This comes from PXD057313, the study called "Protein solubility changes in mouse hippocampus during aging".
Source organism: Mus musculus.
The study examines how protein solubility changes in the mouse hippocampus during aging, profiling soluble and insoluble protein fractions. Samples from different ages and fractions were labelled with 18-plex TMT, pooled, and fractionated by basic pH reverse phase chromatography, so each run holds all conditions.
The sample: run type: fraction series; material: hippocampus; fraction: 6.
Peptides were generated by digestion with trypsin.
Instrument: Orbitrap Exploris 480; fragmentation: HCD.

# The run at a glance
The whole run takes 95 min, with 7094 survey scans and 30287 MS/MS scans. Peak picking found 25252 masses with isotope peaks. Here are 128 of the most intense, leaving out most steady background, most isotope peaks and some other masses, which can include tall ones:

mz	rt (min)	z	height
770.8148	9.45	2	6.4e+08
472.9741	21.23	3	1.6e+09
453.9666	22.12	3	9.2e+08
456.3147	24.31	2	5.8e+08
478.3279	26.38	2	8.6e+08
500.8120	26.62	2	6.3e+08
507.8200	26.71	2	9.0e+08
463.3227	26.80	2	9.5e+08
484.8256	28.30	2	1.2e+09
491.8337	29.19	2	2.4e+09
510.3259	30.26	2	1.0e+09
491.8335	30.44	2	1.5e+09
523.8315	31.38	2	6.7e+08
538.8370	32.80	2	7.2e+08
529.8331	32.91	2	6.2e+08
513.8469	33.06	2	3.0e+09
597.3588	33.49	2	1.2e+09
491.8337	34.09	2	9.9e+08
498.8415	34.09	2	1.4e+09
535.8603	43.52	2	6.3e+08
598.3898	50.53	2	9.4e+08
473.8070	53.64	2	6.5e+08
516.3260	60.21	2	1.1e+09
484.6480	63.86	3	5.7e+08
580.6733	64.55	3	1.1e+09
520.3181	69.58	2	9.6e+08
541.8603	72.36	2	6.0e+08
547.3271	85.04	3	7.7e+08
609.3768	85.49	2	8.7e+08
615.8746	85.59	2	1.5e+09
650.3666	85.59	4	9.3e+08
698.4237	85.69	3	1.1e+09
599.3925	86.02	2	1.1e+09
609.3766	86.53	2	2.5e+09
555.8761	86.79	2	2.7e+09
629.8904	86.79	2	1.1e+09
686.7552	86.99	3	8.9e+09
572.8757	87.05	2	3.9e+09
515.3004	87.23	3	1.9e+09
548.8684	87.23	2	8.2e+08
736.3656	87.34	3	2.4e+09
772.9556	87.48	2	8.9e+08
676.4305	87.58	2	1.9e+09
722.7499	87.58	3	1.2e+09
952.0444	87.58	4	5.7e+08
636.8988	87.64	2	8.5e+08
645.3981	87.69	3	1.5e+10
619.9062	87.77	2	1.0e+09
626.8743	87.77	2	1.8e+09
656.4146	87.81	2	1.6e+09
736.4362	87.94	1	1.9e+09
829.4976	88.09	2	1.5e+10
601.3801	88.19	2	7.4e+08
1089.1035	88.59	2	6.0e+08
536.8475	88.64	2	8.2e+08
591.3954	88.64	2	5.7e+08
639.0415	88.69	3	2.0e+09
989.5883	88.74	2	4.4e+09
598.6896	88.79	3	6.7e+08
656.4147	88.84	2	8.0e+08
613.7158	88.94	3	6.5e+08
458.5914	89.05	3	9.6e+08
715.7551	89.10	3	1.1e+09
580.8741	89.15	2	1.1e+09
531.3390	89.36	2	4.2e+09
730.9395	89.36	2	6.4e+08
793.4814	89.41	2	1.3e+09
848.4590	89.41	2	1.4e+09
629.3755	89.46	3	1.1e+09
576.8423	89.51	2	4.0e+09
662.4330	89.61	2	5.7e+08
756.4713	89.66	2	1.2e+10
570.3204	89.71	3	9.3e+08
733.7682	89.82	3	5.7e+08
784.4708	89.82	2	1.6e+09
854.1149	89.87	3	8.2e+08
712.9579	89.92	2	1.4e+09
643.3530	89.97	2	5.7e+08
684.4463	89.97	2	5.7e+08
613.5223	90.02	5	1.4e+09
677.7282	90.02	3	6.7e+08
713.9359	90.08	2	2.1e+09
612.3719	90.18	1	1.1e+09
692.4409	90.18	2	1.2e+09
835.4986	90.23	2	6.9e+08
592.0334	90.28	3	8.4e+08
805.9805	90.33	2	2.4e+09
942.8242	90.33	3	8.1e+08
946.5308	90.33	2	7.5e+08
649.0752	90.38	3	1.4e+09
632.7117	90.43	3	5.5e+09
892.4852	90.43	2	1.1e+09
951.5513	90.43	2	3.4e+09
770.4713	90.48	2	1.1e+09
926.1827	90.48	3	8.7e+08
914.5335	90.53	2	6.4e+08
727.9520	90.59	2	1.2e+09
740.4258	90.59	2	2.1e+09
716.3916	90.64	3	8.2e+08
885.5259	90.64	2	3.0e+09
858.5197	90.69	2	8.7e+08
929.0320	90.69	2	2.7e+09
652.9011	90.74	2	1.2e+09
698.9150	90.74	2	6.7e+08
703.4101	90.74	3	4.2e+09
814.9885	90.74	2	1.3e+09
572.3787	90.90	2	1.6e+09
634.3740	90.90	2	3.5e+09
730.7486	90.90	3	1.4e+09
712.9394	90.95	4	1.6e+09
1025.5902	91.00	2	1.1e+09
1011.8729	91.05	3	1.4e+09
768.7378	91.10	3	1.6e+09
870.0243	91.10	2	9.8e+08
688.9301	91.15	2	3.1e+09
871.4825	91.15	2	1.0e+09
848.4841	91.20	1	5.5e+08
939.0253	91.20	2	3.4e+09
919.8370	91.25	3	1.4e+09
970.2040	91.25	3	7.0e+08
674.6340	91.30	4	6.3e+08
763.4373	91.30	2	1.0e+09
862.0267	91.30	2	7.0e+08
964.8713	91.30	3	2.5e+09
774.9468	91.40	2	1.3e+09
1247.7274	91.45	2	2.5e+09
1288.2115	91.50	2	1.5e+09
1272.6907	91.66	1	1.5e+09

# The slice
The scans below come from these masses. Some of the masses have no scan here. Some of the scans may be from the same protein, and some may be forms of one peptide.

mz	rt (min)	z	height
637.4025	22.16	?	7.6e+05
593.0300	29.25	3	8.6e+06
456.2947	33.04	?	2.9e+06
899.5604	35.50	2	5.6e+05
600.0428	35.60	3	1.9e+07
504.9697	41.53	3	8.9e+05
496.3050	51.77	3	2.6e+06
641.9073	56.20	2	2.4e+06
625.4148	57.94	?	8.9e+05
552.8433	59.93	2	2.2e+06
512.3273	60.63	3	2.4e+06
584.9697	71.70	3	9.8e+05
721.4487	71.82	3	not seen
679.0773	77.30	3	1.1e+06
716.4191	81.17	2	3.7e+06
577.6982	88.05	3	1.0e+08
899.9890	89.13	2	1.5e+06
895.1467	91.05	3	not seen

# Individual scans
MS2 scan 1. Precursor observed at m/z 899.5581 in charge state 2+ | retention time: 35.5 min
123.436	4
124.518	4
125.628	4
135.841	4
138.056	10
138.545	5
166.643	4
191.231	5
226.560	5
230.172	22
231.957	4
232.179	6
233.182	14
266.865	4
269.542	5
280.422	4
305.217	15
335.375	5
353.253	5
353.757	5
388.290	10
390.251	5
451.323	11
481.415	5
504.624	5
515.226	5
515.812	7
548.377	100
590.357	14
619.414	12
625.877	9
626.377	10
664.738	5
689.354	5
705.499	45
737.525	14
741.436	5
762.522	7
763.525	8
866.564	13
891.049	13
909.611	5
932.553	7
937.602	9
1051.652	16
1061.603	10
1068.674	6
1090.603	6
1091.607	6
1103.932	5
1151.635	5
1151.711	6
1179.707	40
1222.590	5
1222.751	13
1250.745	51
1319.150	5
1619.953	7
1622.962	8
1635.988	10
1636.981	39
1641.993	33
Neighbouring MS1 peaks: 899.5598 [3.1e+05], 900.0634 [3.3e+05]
What it could be: {"(tmtpro)-K(tmtpro)EANQAPK(tmtpro)": "very high, 99%"}
Source protein: Leucine-rich repeat-containing protein 59 (Lrrc59, Q922Q8)
Marked peaks:
305.217	tag ion
451.323	y1
548.377	y2
590.357	b5^2+
619.414	y3
625.877	b6^2+
626.377	b6^2+ isotope
737.525	b1
866.564	b2
891.049	p-NH3^2+
909.611	a3
932.553	y6
937.602	b3
1051.652	b4
1061.603	y7
1151.711	a5
1179.707	b5
1222.751	a6
1250.745	b6

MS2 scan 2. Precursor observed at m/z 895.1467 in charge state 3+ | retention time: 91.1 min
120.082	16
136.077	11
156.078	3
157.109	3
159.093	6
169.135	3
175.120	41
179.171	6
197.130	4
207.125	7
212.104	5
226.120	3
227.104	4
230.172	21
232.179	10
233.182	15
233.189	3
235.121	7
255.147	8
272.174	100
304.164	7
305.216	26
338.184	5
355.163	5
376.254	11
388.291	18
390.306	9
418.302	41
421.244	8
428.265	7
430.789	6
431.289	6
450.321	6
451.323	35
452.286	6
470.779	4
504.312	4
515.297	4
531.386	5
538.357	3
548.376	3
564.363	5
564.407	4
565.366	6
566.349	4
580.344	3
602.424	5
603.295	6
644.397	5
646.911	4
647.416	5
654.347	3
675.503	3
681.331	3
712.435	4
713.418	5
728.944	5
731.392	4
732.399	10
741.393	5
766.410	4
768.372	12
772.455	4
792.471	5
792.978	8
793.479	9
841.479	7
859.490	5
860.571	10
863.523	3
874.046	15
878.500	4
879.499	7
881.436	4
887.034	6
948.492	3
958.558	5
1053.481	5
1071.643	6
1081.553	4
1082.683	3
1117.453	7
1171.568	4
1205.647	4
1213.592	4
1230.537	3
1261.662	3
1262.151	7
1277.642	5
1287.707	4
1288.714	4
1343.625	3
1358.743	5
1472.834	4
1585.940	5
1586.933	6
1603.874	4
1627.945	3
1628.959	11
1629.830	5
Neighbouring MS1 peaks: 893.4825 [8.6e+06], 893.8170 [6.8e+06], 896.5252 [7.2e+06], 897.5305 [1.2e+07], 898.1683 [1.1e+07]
What it could be: {"(tmtpro)-FQGEDTVMIASK(tmtpro)PYAFDR": "high, 90%"}
Source protein: Kinesin-1 heavy chain (Kif5b, Q61768)
Marked peaks:
120.082	imm F
136.077	imm Y
157.109	y1-H2O
175.120	y1
305.216	tag ion
452.286	b1
580.344	b2
766.410	b4
768.372	y6
881.436	b5
1081.553	b7
1287.707	y8
1288.714	y8 isotope
1358.743	y9

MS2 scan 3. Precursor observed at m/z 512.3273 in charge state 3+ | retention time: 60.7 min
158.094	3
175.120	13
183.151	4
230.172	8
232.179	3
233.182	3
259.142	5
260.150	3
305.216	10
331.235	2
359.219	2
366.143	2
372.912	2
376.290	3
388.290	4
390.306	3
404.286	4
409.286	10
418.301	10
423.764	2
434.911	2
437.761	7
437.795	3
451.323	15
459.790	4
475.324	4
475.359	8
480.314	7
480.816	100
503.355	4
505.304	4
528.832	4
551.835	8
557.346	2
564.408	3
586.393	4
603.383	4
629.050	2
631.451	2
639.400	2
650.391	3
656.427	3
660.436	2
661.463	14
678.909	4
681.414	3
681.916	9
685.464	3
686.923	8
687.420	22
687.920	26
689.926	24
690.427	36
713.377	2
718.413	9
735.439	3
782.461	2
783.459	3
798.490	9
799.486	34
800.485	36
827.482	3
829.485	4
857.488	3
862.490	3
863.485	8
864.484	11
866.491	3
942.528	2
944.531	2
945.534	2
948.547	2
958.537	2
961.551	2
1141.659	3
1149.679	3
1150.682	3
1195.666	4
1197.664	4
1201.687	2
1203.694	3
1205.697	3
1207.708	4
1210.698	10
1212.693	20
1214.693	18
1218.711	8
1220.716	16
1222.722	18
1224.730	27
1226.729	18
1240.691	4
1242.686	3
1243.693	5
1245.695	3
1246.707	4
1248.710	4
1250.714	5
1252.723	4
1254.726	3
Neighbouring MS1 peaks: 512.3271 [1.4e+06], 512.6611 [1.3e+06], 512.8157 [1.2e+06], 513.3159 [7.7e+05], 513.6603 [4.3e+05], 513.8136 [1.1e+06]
What it could be: {"(tmtpro)-LGQDRPIK(tmtpro)": "high, 90%"}
Source protein: F-box-like/WD repeat-containing protein TBL1XR1 (Tbl1xr1, Q8BHJ5)
Marked peaks:
305.216	tag ion
331.235	y3^2+
390.306	a1
409.286	y4^2+
418.301	b1
437.761	b5^2+
451.323	y1
475.324	b2
564.408	y2
603.383	b3
661.463	y3
718.413	b4
857.488	b5-NH3

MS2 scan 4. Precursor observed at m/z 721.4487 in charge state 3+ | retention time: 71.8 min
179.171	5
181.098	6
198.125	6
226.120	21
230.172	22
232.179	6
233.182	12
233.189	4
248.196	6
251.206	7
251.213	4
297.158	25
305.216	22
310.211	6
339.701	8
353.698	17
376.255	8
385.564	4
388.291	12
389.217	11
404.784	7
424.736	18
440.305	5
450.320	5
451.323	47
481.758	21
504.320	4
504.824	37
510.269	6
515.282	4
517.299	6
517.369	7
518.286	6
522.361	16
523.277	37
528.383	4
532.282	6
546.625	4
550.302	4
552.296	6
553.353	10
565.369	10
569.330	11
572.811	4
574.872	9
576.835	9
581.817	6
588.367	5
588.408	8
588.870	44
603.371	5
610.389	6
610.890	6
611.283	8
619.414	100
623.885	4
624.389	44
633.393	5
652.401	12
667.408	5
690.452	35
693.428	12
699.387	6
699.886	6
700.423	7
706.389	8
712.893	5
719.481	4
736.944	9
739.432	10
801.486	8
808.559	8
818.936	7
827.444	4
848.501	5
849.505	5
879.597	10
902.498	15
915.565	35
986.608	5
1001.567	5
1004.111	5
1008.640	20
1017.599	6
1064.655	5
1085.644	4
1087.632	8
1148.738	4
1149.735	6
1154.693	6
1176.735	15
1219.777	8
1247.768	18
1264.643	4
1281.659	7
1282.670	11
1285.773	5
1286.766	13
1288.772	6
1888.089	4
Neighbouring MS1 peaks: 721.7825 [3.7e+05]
What it could be: {"(tmtpro)-AK(tmtpro)AEPAAPQAPAK(tmtpro)": "very high, 99%"}
Source protein: Myosin light chain 6B (Myl6b, Q8CI43)
Marked peaks:
198.125	internal PQ-CO
226.120	internal PQ
297.158	internal APQ
305.216	tag ion
310.211	y3^2+
376.255	b1
404.784	b2^2+
440.305	b3^2+
451.323	y1
504.824	b4^2+
522.361	y2
553.353	b5^2+
588.870	b6^2+
619.414	y3
624.389	b7^2+
633.393	internal K(tmtpro)AE
690.452	y4
736.944	b9^2+
801.486	y5-NH3
808.559	b2
879.597	b3
915.565	y6
986.608	y7
1008.640	b4
1148.738	a6
1149.735	a6 isotope
1154.693	y9
1176.735	b6
1219.777	a7
1247.768	b7

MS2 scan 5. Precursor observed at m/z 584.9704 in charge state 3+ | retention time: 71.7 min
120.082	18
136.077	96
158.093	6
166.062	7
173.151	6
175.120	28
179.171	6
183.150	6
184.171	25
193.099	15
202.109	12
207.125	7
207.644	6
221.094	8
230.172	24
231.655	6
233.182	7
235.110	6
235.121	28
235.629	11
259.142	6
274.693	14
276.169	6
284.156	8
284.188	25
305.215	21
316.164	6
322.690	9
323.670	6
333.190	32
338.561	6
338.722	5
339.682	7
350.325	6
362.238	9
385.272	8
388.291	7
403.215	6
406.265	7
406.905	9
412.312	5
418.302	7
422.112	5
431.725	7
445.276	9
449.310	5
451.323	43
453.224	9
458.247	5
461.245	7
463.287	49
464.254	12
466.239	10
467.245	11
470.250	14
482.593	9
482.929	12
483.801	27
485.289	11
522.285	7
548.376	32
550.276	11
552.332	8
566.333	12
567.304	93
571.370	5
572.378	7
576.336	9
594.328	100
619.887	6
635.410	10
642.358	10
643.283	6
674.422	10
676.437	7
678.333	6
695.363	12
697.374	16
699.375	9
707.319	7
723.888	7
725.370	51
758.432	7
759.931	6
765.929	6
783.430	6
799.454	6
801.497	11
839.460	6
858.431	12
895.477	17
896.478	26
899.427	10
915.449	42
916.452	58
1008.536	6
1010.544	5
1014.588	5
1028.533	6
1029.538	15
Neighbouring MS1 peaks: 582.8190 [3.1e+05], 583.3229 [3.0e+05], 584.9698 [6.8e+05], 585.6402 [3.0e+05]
What it could be: {"(tmtpro)-GTMMIGYQPHGTR": "very high, 99%"}
Source protein: Cysteine sulfinic acid decarboxylase (Csad, Q9DBE0)
Marked peaks:
136.077	imm Y
158.093	y1-NH3
175.120	y1
193.099	internal GY-CO
207.125	internal PH-CO
221.094	internal GY
235.121	internal PH
235.629	y4^2+
259.142	y2-NH3
276.169	y2
284.156	y5^2+
305.215	tag ion
316.164	y3-NH3
333.190	y3
362.238	b1
445.276	b2-H2O
453.224	y4-NH3
463.287	b2
470.250	y4
550.276	y5-NH3
566.333	a3
567.304	y5
594.328	b3
678.333	y6-NH3
695.363	y6
697.374	a4
725.370	b4
858.431	y7
895.477	b6
915.449	y8
1028.533	y9

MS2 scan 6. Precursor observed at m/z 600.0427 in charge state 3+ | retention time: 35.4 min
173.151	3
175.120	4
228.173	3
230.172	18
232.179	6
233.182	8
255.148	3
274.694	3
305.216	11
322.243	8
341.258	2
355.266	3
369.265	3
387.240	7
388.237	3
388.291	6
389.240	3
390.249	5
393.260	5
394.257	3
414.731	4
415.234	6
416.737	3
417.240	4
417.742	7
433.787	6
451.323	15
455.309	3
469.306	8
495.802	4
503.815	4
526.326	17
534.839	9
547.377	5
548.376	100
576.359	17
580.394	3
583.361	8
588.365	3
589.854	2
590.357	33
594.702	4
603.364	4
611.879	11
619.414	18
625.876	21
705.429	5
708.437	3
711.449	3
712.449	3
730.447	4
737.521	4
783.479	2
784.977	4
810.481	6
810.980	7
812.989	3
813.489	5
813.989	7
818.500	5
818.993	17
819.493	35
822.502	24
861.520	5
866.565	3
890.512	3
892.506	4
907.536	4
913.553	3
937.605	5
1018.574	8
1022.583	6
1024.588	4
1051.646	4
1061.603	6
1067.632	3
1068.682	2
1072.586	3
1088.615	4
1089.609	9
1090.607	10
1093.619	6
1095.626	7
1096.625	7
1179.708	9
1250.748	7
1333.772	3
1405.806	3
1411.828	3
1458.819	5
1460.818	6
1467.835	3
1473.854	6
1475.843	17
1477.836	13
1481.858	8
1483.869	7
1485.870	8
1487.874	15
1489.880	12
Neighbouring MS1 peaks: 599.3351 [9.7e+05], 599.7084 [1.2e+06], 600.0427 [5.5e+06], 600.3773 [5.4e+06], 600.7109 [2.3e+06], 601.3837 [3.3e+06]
The same neutral mass as scan 1, at another charge and at about the same time. Shared peaks include that scan's b5, b5^2+, b6, b6^2+, y1, y2, y3 and y7.
What it could be: {"(tmtpro)-K(tmtpro)EANQAPK(tmtpro)": "very high, 99%"}
Source protein: Leucine-rich repeat-containing protein 59 (Lrrc59, Q922Q8)
Marked peaks:
274.694	y2^2+
305.216	tag ion
369.265	b1^2+
433.787	b2^2+
451.323	y1
469.306	b3^2+
526.326	b4^2+
548.376	y2
590.357	b5^2+
619.414	y3
625.876	b6^2+
730.447	y4-NH3
737.521	b1
861.520	y5
866.565	b2
937.605	b3
1051.646	b4
1061.603	y7
1179.708	b5
1250.748	b6

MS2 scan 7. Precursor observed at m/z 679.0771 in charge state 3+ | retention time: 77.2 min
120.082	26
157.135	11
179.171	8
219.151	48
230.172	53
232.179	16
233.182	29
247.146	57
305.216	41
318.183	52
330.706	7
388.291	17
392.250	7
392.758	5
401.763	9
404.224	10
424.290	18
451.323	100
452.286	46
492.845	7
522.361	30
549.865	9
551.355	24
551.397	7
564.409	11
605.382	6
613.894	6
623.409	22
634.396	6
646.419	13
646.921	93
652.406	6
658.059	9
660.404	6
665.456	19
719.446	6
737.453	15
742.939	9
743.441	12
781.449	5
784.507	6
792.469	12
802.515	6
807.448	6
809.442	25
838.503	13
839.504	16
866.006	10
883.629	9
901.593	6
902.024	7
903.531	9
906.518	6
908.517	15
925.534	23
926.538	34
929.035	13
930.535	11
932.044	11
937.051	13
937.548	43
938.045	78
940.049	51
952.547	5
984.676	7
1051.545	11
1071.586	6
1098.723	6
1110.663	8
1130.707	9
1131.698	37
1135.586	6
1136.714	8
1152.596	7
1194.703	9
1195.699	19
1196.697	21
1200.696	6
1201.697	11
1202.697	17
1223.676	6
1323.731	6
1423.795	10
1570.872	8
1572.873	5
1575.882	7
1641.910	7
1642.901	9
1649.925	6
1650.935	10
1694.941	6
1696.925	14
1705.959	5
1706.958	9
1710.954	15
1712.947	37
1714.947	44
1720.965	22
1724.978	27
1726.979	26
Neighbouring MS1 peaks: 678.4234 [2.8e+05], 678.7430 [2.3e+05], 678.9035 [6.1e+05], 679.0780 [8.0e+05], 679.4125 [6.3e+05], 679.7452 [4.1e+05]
What it could be: {"(tmtpro)-FVEEQNTK(tmtpro)K(tmtpro)": "very high, 99%"}
Source protein: Synapse-associated protein 1 (Syap1, Q9D5V6)
Marked peaks:
120.082	imm F
305.216	tag ion
424.290	a1
451.323	y1
452.286	b1
492.845	y3^2+
549.865	y4^2+
551.355	b2
605.382	y5-NH3^2+
613.894	y5^2+
652.406	a3
742.939	y7^2+
743.441	y7^2+ isotope
781.449	a4
792.469	y8^2+
809.442	b4
883.629	y2
984.676	y3
1051.545	b6
1098.723	y4
1152.596	b7

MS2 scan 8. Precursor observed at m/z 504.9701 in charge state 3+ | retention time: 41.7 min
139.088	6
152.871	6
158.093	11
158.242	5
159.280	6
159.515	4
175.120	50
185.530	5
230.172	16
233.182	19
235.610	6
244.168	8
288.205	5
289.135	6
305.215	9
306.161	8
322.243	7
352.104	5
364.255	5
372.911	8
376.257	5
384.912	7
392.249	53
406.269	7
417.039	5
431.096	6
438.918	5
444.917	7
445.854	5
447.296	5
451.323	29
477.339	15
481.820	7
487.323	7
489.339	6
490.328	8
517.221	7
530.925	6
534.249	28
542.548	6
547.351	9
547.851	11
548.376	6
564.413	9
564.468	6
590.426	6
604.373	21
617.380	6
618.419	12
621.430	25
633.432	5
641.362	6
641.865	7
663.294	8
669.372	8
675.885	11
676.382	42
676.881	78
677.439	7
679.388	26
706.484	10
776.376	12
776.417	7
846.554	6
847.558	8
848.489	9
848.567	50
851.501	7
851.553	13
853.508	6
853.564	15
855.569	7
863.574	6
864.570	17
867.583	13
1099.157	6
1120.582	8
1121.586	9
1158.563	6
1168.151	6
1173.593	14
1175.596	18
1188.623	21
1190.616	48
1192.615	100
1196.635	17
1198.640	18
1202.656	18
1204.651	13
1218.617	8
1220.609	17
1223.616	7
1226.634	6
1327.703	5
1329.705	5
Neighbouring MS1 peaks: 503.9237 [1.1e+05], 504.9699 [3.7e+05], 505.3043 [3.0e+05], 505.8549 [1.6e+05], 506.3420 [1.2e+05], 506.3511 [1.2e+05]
What it could be: {"(tmtpro)-K(tmtpro)LENNMR": "high, 90%"}
Source protein: Glutamate receptor ionotropic, delta-2 (Grid2, Q61625)
Marked peaks:
158.093	y1-NH3
175.120	y1
289.135	y2-NH3
305.215	tag ion
306.161	y2
481.820	b3-NH3^2+
490.328	b3^2+
517.221	y4-NH3
534.249	y4
547.351	b4^2+
547.851	b4^2+ isotope
604.373	b5^2+
663.294	y5
776.376	y6

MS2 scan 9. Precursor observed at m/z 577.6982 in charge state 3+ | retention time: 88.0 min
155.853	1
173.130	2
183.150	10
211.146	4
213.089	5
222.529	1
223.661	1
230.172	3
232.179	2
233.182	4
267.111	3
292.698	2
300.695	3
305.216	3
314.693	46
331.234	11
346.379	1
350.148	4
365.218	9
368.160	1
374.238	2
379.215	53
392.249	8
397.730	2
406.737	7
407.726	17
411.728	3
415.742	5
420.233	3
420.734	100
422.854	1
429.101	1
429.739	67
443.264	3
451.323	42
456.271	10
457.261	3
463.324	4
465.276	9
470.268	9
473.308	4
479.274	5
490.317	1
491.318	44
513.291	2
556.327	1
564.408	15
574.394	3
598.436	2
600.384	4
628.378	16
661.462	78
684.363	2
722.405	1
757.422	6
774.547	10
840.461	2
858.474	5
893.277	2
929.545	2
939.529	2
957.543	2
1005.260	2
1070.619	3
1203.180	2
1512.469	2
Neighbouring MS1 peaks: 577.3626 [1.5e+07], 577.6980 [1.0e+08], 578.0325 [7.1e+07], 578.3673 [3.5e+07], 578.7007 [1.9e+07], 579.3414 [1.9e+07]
What it could be: {"(tmtpro)-SVHETVLPIK(tmtpro)": "very high, 99%"}
Source protein: Methyl-CpG-binding protein 2 (Mecp2, Q9Z2D6)
Marked peaks:
183.150	internal LP-CO
211.146	internal LP
267.111	internal HE
305.216	tag ion
314.693	b3^2+
331.234	y3^2+
350.148	internal HET-H2O
368.160	internal HET
379.215	b4^2+
392.249	b1
420.734	b5-H2O^2+
429.739	b5^2+
451.323	y1
463.324	a2
470.268	b6-H2O^2+
473.308	b2-H2O
479.274	b6^2+
491.318	b2
564.408	y2
600.384	a3
628.378	b3
661.462	y3
757.422	b4
774.547	y4
840.461	b5-H2O
858.474	b5
929.545	a6
939.529	b6-H2O
957.543	b6
1070.619	b7

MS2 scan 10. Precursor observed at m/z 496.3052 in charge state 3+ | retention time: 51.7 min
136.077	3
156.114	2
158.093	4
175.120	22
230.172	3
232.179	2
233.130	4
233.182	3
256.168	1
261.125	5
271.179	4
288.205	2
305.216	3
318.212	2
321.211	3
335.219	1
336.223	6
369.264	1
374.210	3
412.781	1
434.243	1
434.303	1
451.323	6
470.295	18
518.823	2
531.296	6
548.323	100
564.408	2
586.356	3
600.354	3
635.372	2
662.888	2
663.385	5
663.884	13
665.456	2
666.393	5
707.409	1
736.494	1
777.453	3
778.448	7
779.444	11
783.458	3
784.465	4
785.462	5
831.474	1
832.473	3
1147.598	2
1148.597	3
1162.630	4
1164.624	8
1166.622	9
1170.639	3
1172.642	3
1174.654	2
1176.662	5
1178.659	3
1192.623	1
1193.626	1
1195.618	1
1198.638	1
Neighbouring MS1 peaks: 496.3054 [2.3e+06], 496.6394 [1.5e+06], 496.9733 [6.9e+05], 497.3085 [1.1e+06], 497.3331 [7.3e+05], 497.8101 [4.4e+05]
What it could be: {"(tmtpro)-K(tmtpro)SDPYLR": "very high, 99%"}
Source protein: Cytospin-B (Specc1, Q5SXY1)
Marked peaks:
136.077	imm Y
158.093	y1-NH3
175.120	y1
233.130	internal PY-CO
261.125	internal PY
271.179	y2-NH3
288.205	y2
305.216	tag ion
369.264	b1^2+
374.210	internal PYL
412.781	b2^2+
434.243	y3-NH3
470.295	b3^2+
518.823	b4^2+
531.296	y4-NH3
548.323	y4
600.354	b5^2+

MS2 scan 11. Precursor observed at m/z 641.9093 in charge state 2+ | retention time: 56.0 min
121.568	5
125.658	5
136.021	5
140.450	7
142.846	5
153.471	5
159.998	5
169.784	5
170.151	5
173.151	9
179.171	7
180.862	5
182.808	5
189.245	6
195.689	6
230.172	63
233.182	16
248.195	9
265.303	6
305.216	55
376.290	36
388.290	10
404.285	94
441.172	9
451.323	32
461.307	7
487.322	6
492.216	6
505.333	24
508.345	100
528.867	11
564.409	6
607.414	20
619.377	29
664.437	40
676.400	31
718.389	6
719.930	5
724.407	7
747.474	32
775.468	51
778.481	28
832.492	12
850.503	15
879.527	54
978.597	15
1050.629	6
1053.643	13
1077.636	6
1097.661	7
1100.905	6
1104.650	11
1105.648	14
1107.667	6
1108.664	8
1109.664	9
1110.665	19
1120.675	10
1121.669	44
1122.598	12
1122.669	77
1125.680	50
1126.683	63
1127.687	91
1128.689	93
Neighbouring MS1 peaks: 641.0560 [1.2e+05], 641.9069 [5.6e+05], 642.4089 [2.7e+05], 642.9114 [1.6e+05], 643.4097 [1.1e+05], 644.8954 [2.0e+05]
What it could be: {"(tmtpro)-VTNGVGK(tmtpro)": "very high, 99%"}
Source protein: Phosphatidylserine synthase 1 (Ptdss1, Q99LH2)
Marked peaks:
305.216	tag ion
376.290	a1
404.285	b1
451.323	y1
487.322	b2-H2O
505.333	b2
508.345	y2
607.414	y3
619.377	b3
664.437	y4
676.400	b4
747.474	a5
775.468	b5
778.481	y5
832.492	b6
879.527	y6

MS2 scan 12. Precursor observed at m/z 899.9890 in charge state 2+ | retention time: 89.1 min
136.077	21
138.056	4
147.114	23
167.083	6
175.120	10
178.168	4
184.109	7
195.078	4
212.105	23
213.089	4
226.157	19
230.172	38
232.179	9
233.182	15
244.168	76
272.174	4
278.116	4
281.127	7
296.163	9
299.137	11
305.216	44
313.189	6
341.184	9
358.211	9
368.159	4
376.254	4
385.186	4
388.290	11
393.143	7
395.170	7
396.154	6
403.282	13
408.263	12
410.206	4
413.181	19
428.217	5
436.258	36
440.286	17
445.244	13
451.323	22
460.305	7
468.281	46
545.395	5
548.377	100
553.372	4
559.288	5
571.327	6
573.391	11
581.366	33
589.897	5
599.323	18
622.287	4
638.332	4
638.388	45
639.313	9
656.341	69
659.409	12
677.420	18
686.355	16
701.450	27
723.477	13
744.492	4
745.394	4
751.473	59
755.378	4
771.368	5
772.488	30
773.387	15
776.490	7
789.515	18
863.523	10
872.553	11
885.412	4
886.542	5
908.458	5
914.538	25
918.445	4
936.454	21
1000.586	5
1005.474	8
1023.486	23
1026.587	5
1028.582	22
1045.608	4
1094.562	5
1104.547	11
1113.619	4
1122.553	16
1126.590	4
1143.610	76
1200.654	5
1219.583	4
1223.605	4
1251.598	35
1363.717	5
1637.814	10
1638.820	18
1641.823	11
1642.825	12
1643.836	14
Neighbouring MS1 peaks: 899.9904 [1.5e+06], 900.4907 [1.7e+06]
What it could be: {"(tmtpro)-MYSSYSVEPK(tmtpro)": "very high, 99%"}
Source protein: Nucleoporin NDC1 (Ndc1, Q8VCB1)
Marked peaks:
136.077	imm Y
305.216	tag ion
408.263	a1
436.258	b1
451.323	y1
548.377	y2
571.327	a2
599.323	b2
659.409	y3-H2O
677.420	y3
686.355	b3
745.394	a4
755.378	b4-H2O
773.387	b4
776.490	y4
863.523	y5
908.458	a5
918.445	b5-H2O
936.454	b5
1005.474	b6-H2O
1023.486	b6
1026.587	y6
1094.562	a7
1104.547	b7-H2O
1113.619	y7
1122.553	b7
1200.654	y8
1223.605	a8
1251.598	b8
1363.717	y9

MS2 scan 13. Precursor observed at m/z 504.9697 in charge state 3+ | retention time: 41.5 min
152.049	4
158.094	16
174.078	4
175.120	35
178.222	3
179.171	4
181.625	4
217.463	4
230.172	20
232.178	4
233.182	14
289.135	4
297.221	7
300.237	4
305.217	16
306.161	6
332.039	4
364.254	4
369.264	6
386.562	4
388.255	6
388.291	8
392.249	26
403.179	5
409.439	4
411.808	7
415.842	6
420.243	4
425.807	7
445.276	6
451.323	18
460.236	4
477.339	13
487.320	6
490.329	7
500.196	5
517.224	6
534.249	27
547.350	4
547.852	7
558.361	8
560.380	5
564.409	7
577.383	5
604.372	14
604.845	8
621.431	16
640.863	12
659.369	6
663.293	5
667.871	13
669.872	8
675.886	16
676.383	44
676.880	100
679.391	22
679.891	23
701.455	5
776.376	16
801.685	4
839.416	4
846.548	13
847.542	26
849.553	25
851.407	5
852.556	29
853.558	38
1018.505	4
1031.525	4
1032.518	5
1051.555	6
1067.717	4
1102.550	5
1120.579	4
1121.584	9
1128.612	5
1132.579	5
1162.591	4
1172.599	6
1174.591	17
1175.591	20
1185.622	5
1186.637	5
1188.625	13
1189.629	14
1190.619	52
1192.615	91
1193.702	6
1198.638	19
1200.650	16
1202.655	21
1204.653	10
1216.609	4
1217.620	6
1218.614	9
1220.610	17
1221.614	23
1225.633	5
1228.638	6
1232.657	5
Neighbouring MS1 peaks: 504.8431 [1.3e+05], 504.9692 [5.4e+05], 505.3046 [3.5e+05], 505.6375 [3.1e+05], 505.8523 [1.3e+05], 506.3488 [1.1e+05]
Same precursor as scan 8 and at about the same time. Recurring here: that scan's b3^2+, b4^2+, b5^2+, y1, y2, y4, y5 and y6.
What it could be: {"(tmtpro)-K(tmtpro)LENNMR": "high, 90%"}
Source protein: Glutamate receptor ionotropic, delta-2 (Grid2, Q61625)
Marked peaks:
158.094	y1-NH3
175.120	y1
289.135	y2-NH3
305.217	tag ion
306.161	y2
369.264	b1^2+
403.179	y3-NH3
425.807	b2^2+
490.329	b3^2+
517.224	y4-NH3
534.249	y4
547.350	b4^2+
604.372	b5^2+
663.293	y5
776.376	y6

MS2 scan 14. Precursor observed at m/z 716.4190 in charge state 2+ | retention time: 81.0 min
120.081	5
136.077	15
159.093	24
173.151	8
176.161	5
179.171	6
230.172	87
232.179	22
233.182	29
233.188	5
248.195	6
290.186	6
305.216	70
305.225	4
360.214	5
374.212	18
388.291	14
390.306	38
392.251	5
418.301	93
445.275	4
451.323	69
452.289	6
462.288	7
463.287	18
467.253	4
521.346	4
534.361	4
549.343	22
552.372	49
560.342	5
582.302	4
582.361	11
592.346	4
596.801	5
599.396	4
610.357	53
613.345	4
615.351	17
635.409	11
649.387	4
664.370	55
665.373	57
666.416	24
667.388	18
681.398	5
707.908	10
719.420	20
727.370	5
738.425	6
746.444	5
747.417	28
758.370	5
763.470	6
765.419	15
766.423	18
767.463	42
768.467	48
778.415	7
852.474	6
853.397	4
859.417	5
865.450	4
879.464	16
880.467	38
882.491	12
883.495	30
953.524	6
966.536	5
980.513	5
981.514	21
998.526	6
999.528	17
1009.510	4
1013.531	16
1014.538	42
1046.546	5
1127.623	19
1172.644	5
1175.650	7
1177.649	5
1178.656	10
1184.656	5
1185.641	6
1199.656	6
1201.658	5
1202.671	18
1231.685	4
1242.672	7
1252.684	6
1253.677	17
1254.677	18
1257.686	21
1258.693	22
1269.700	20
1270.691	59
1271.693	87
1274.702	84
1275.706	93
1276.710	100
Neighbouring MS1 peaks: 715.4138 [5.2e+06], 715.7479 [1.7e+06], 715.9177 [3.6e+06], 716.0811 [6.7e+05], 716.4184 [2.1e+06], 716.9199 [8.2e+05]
What it could be: {"(tmtpro)-LMDTNTK(tmtpro) picked at isotope +1": "high, 85%", "another sequence or form": "very low, 15%"}
Source protein: Serine/threonine-protein kinase mTOR (Mtor, Q9JLN9)
Marked peaks:
305.216	tag ion
390.306	a1
418.301	b1
451.323	y1
521.346	a2
534.361	y2-H2O
549.343	b2
552.372	y2
649.387	y3-NH3
664.370	b3
665.373	b3 isotope
666.416	y3
765.419	b4
766.423	b4 isotope
767.463	y4
768.467	y4 isotope
879.464	b5
880.467	b5 isotope
882.491	y5
883.495	y5 isotope
980.513	b6
981.514	b6 isotope
1013.531	y6
1014.538	y6 isotope

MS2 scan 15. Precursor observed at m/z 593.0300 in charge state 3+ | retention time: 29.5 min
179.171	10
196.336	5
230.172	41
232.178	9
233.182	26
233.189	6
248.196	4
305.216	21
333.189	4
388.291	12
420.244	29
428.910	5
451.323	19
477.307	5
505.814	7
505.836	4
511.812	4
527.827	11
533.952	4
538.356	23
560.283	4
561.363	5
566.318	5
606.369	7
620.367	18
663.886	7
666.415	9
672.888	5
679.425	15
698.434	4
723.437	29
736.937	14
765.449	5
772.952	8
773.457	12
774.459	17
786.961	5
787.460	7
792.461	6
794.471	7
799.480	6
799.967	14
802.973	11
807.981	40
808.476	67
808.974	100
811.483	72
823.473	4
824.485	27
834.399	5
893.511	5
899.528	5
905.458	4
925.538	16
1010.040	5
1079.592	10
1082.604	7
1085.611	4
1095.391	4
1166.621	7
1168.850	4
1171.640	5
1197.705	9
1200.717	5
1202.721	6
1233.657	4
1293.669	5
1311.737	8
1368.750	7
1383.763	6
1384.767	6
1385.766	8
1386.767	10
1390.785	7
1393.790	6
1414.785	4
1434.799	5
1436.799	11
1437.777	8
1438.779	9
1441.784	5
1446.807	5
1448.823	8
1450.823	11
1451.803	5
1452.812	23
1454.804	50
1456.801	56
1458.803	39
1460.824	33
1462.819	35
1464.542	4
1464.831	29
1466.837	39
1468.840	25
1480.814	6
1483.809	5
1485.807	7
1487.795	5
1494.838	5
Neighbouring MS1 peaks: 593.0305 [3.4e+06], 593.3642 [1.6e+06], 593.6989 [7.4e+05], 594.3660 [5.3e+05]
What it could be: {"(tmtpro)-DK(tmtpro)TTGQSK(tmtpro)": "very high, 99%"}
Source protein: Eukaryotic translation initiation factor 3 subunit G (Eif3g, Q9Z1D1)
Marked peaks:
305.216	tag ion
420.244	b1
451.323	y1
477.307	b3^2+
527.827	b4^2+
538.356	y2
620.367	b6^2+
663.886	b7^2+
666.415	y3
679.425	y7^2+
723.437	y4
824.485	y5
925.538	y6

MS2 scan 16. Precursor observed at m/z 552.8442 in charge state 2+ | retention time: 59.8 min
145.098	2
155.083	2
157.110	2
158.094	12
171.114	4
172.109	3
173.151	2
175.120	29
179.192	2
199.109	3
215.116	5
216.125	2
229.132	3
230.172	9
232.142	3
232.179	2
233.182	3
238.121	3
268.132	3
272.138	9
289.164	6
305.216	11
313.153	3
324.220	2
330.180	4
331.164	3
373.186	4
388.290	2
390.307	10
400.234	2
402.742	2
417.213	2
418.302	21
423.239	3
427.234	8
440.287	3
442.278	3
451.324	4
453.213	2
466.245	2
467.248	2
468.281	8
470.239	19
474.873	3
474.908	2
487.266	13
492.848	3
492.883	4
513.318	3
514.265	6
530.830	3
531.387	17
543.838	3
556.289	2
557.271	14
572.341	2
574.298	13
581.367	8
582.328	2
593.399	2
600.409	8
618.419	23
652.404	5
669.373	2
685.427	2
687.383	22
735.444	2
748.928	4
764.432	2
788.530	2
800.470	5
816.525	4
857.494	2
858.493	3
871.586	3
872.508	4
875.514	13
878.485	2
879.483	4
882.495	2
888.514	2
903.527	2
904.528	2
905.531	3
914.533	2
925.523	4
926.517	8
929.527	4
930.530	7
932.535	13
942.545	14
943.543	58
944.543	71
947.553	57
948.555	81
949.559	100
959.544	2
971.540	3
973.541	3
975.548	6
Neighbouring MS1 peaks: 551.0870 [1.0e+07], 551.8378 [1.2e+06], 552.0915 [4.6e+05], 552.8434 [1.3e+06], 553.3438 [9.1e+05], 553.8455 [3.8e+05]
What it could be: {"(tmtpro)-LISPTGGR": "high, 85%", "another sequence or form": "very low, 15%"}
Source protein: Protein transport protein Sec24A (Sec24a, Q3U2P1)
Marked peaks:
157.110	y1-H2O
158.094	y1-NH3
175.120	y1
215.116	y2-NH3
232.142	y2
272.138	y3-NH3
289.164	y3
305.216	tag ion
313.153	internal PTGG
373.186	y4-NH3
390.307	a1
418.302	b1
470.239	y5-NH3
487.266	y5
531.387	b2
543.838	p-H2O^2+
556.289	y6-H2O
557.271	y6-NH3
574.298	y6
600.409	b3-H2O
618.419	b3
669.373	y7-H2O
687.383	y7
788.530	a5
816.525	b5

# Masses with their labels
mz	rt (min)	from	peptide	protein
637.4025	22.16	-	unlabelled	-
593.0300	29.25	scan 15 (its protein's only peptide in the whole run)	(tmtpro)-DK(tmtpro)TTGQSK(tmtpro)	Eif3g (rests on one peptide)
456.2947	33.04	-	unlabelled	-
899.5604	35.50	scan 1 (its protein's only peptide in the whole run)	(tmtpro)-K(tmtpro)EANQAPK(tmtpro)	Lrrc59 (rests on one peptide)
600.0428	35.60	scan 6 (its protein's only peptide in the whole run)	(tmtpro)-K(tmtpro)EANQAPK(tmtpro)	Lrrc59 (rests on one peptide)
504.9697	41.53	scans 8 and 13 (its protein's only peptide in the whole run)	(tmtpro)-K(tmtpro)LENNMR	Grid2 (rests on one peptide)
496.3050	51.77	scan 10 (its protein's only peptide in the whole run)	(tmtpro)-K(tmtpro)SDPYLR	Specc1 (rests on one peptide)
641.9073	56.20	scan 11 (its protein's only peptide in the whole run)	(tmtpro)-VTNGVGK(tmtpro)	Ptdss1 (rests on one peptide)
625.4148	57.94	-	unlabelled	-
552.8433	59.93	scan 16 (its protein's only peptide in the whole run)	(tmtpro)-LISPTGGR	Sec24a (rests on one peptide)
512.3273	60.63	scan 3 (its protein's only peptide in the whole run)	(tmtpro)-LGQDRPIK(tmtpro)	Tbl1xr1 (rests on one peptide)
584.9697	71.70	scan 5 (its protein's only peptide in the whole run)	(tmtpro)-GTMMIGYQPHGTR	Csad (rests on one peptide)
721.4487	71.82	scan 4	(tmtpro)-AK(tmtpro)AEPAAPQAPAK(tmtpro)	Myl6b
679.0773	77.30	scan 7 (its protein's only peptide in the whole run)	(tmtpro)-FVEEQNTK(tmtpro)K(tmtpro)	Syap1 (rests on one peptide)
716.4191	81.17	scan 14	(tmtpro)-LMDTNTK(tmtpro) picked at isotope +1	Mtor
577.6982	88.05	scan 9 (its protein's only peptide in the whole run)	(tmtpro)-SVHETVLPIK(tmtpro)	Mecp2 (rests on one peptide)
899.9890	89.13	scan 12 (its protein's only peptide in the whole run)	(tmtpro)-MYSSYSVEPK(tmtpro)	Ndc1 (rests on one peptide)
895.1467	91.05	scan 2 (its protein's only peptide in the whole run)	(tmtpro)-FQGEDTVMIASK(tmtpro)PYAFDR	Kif5b (rests on one peptide)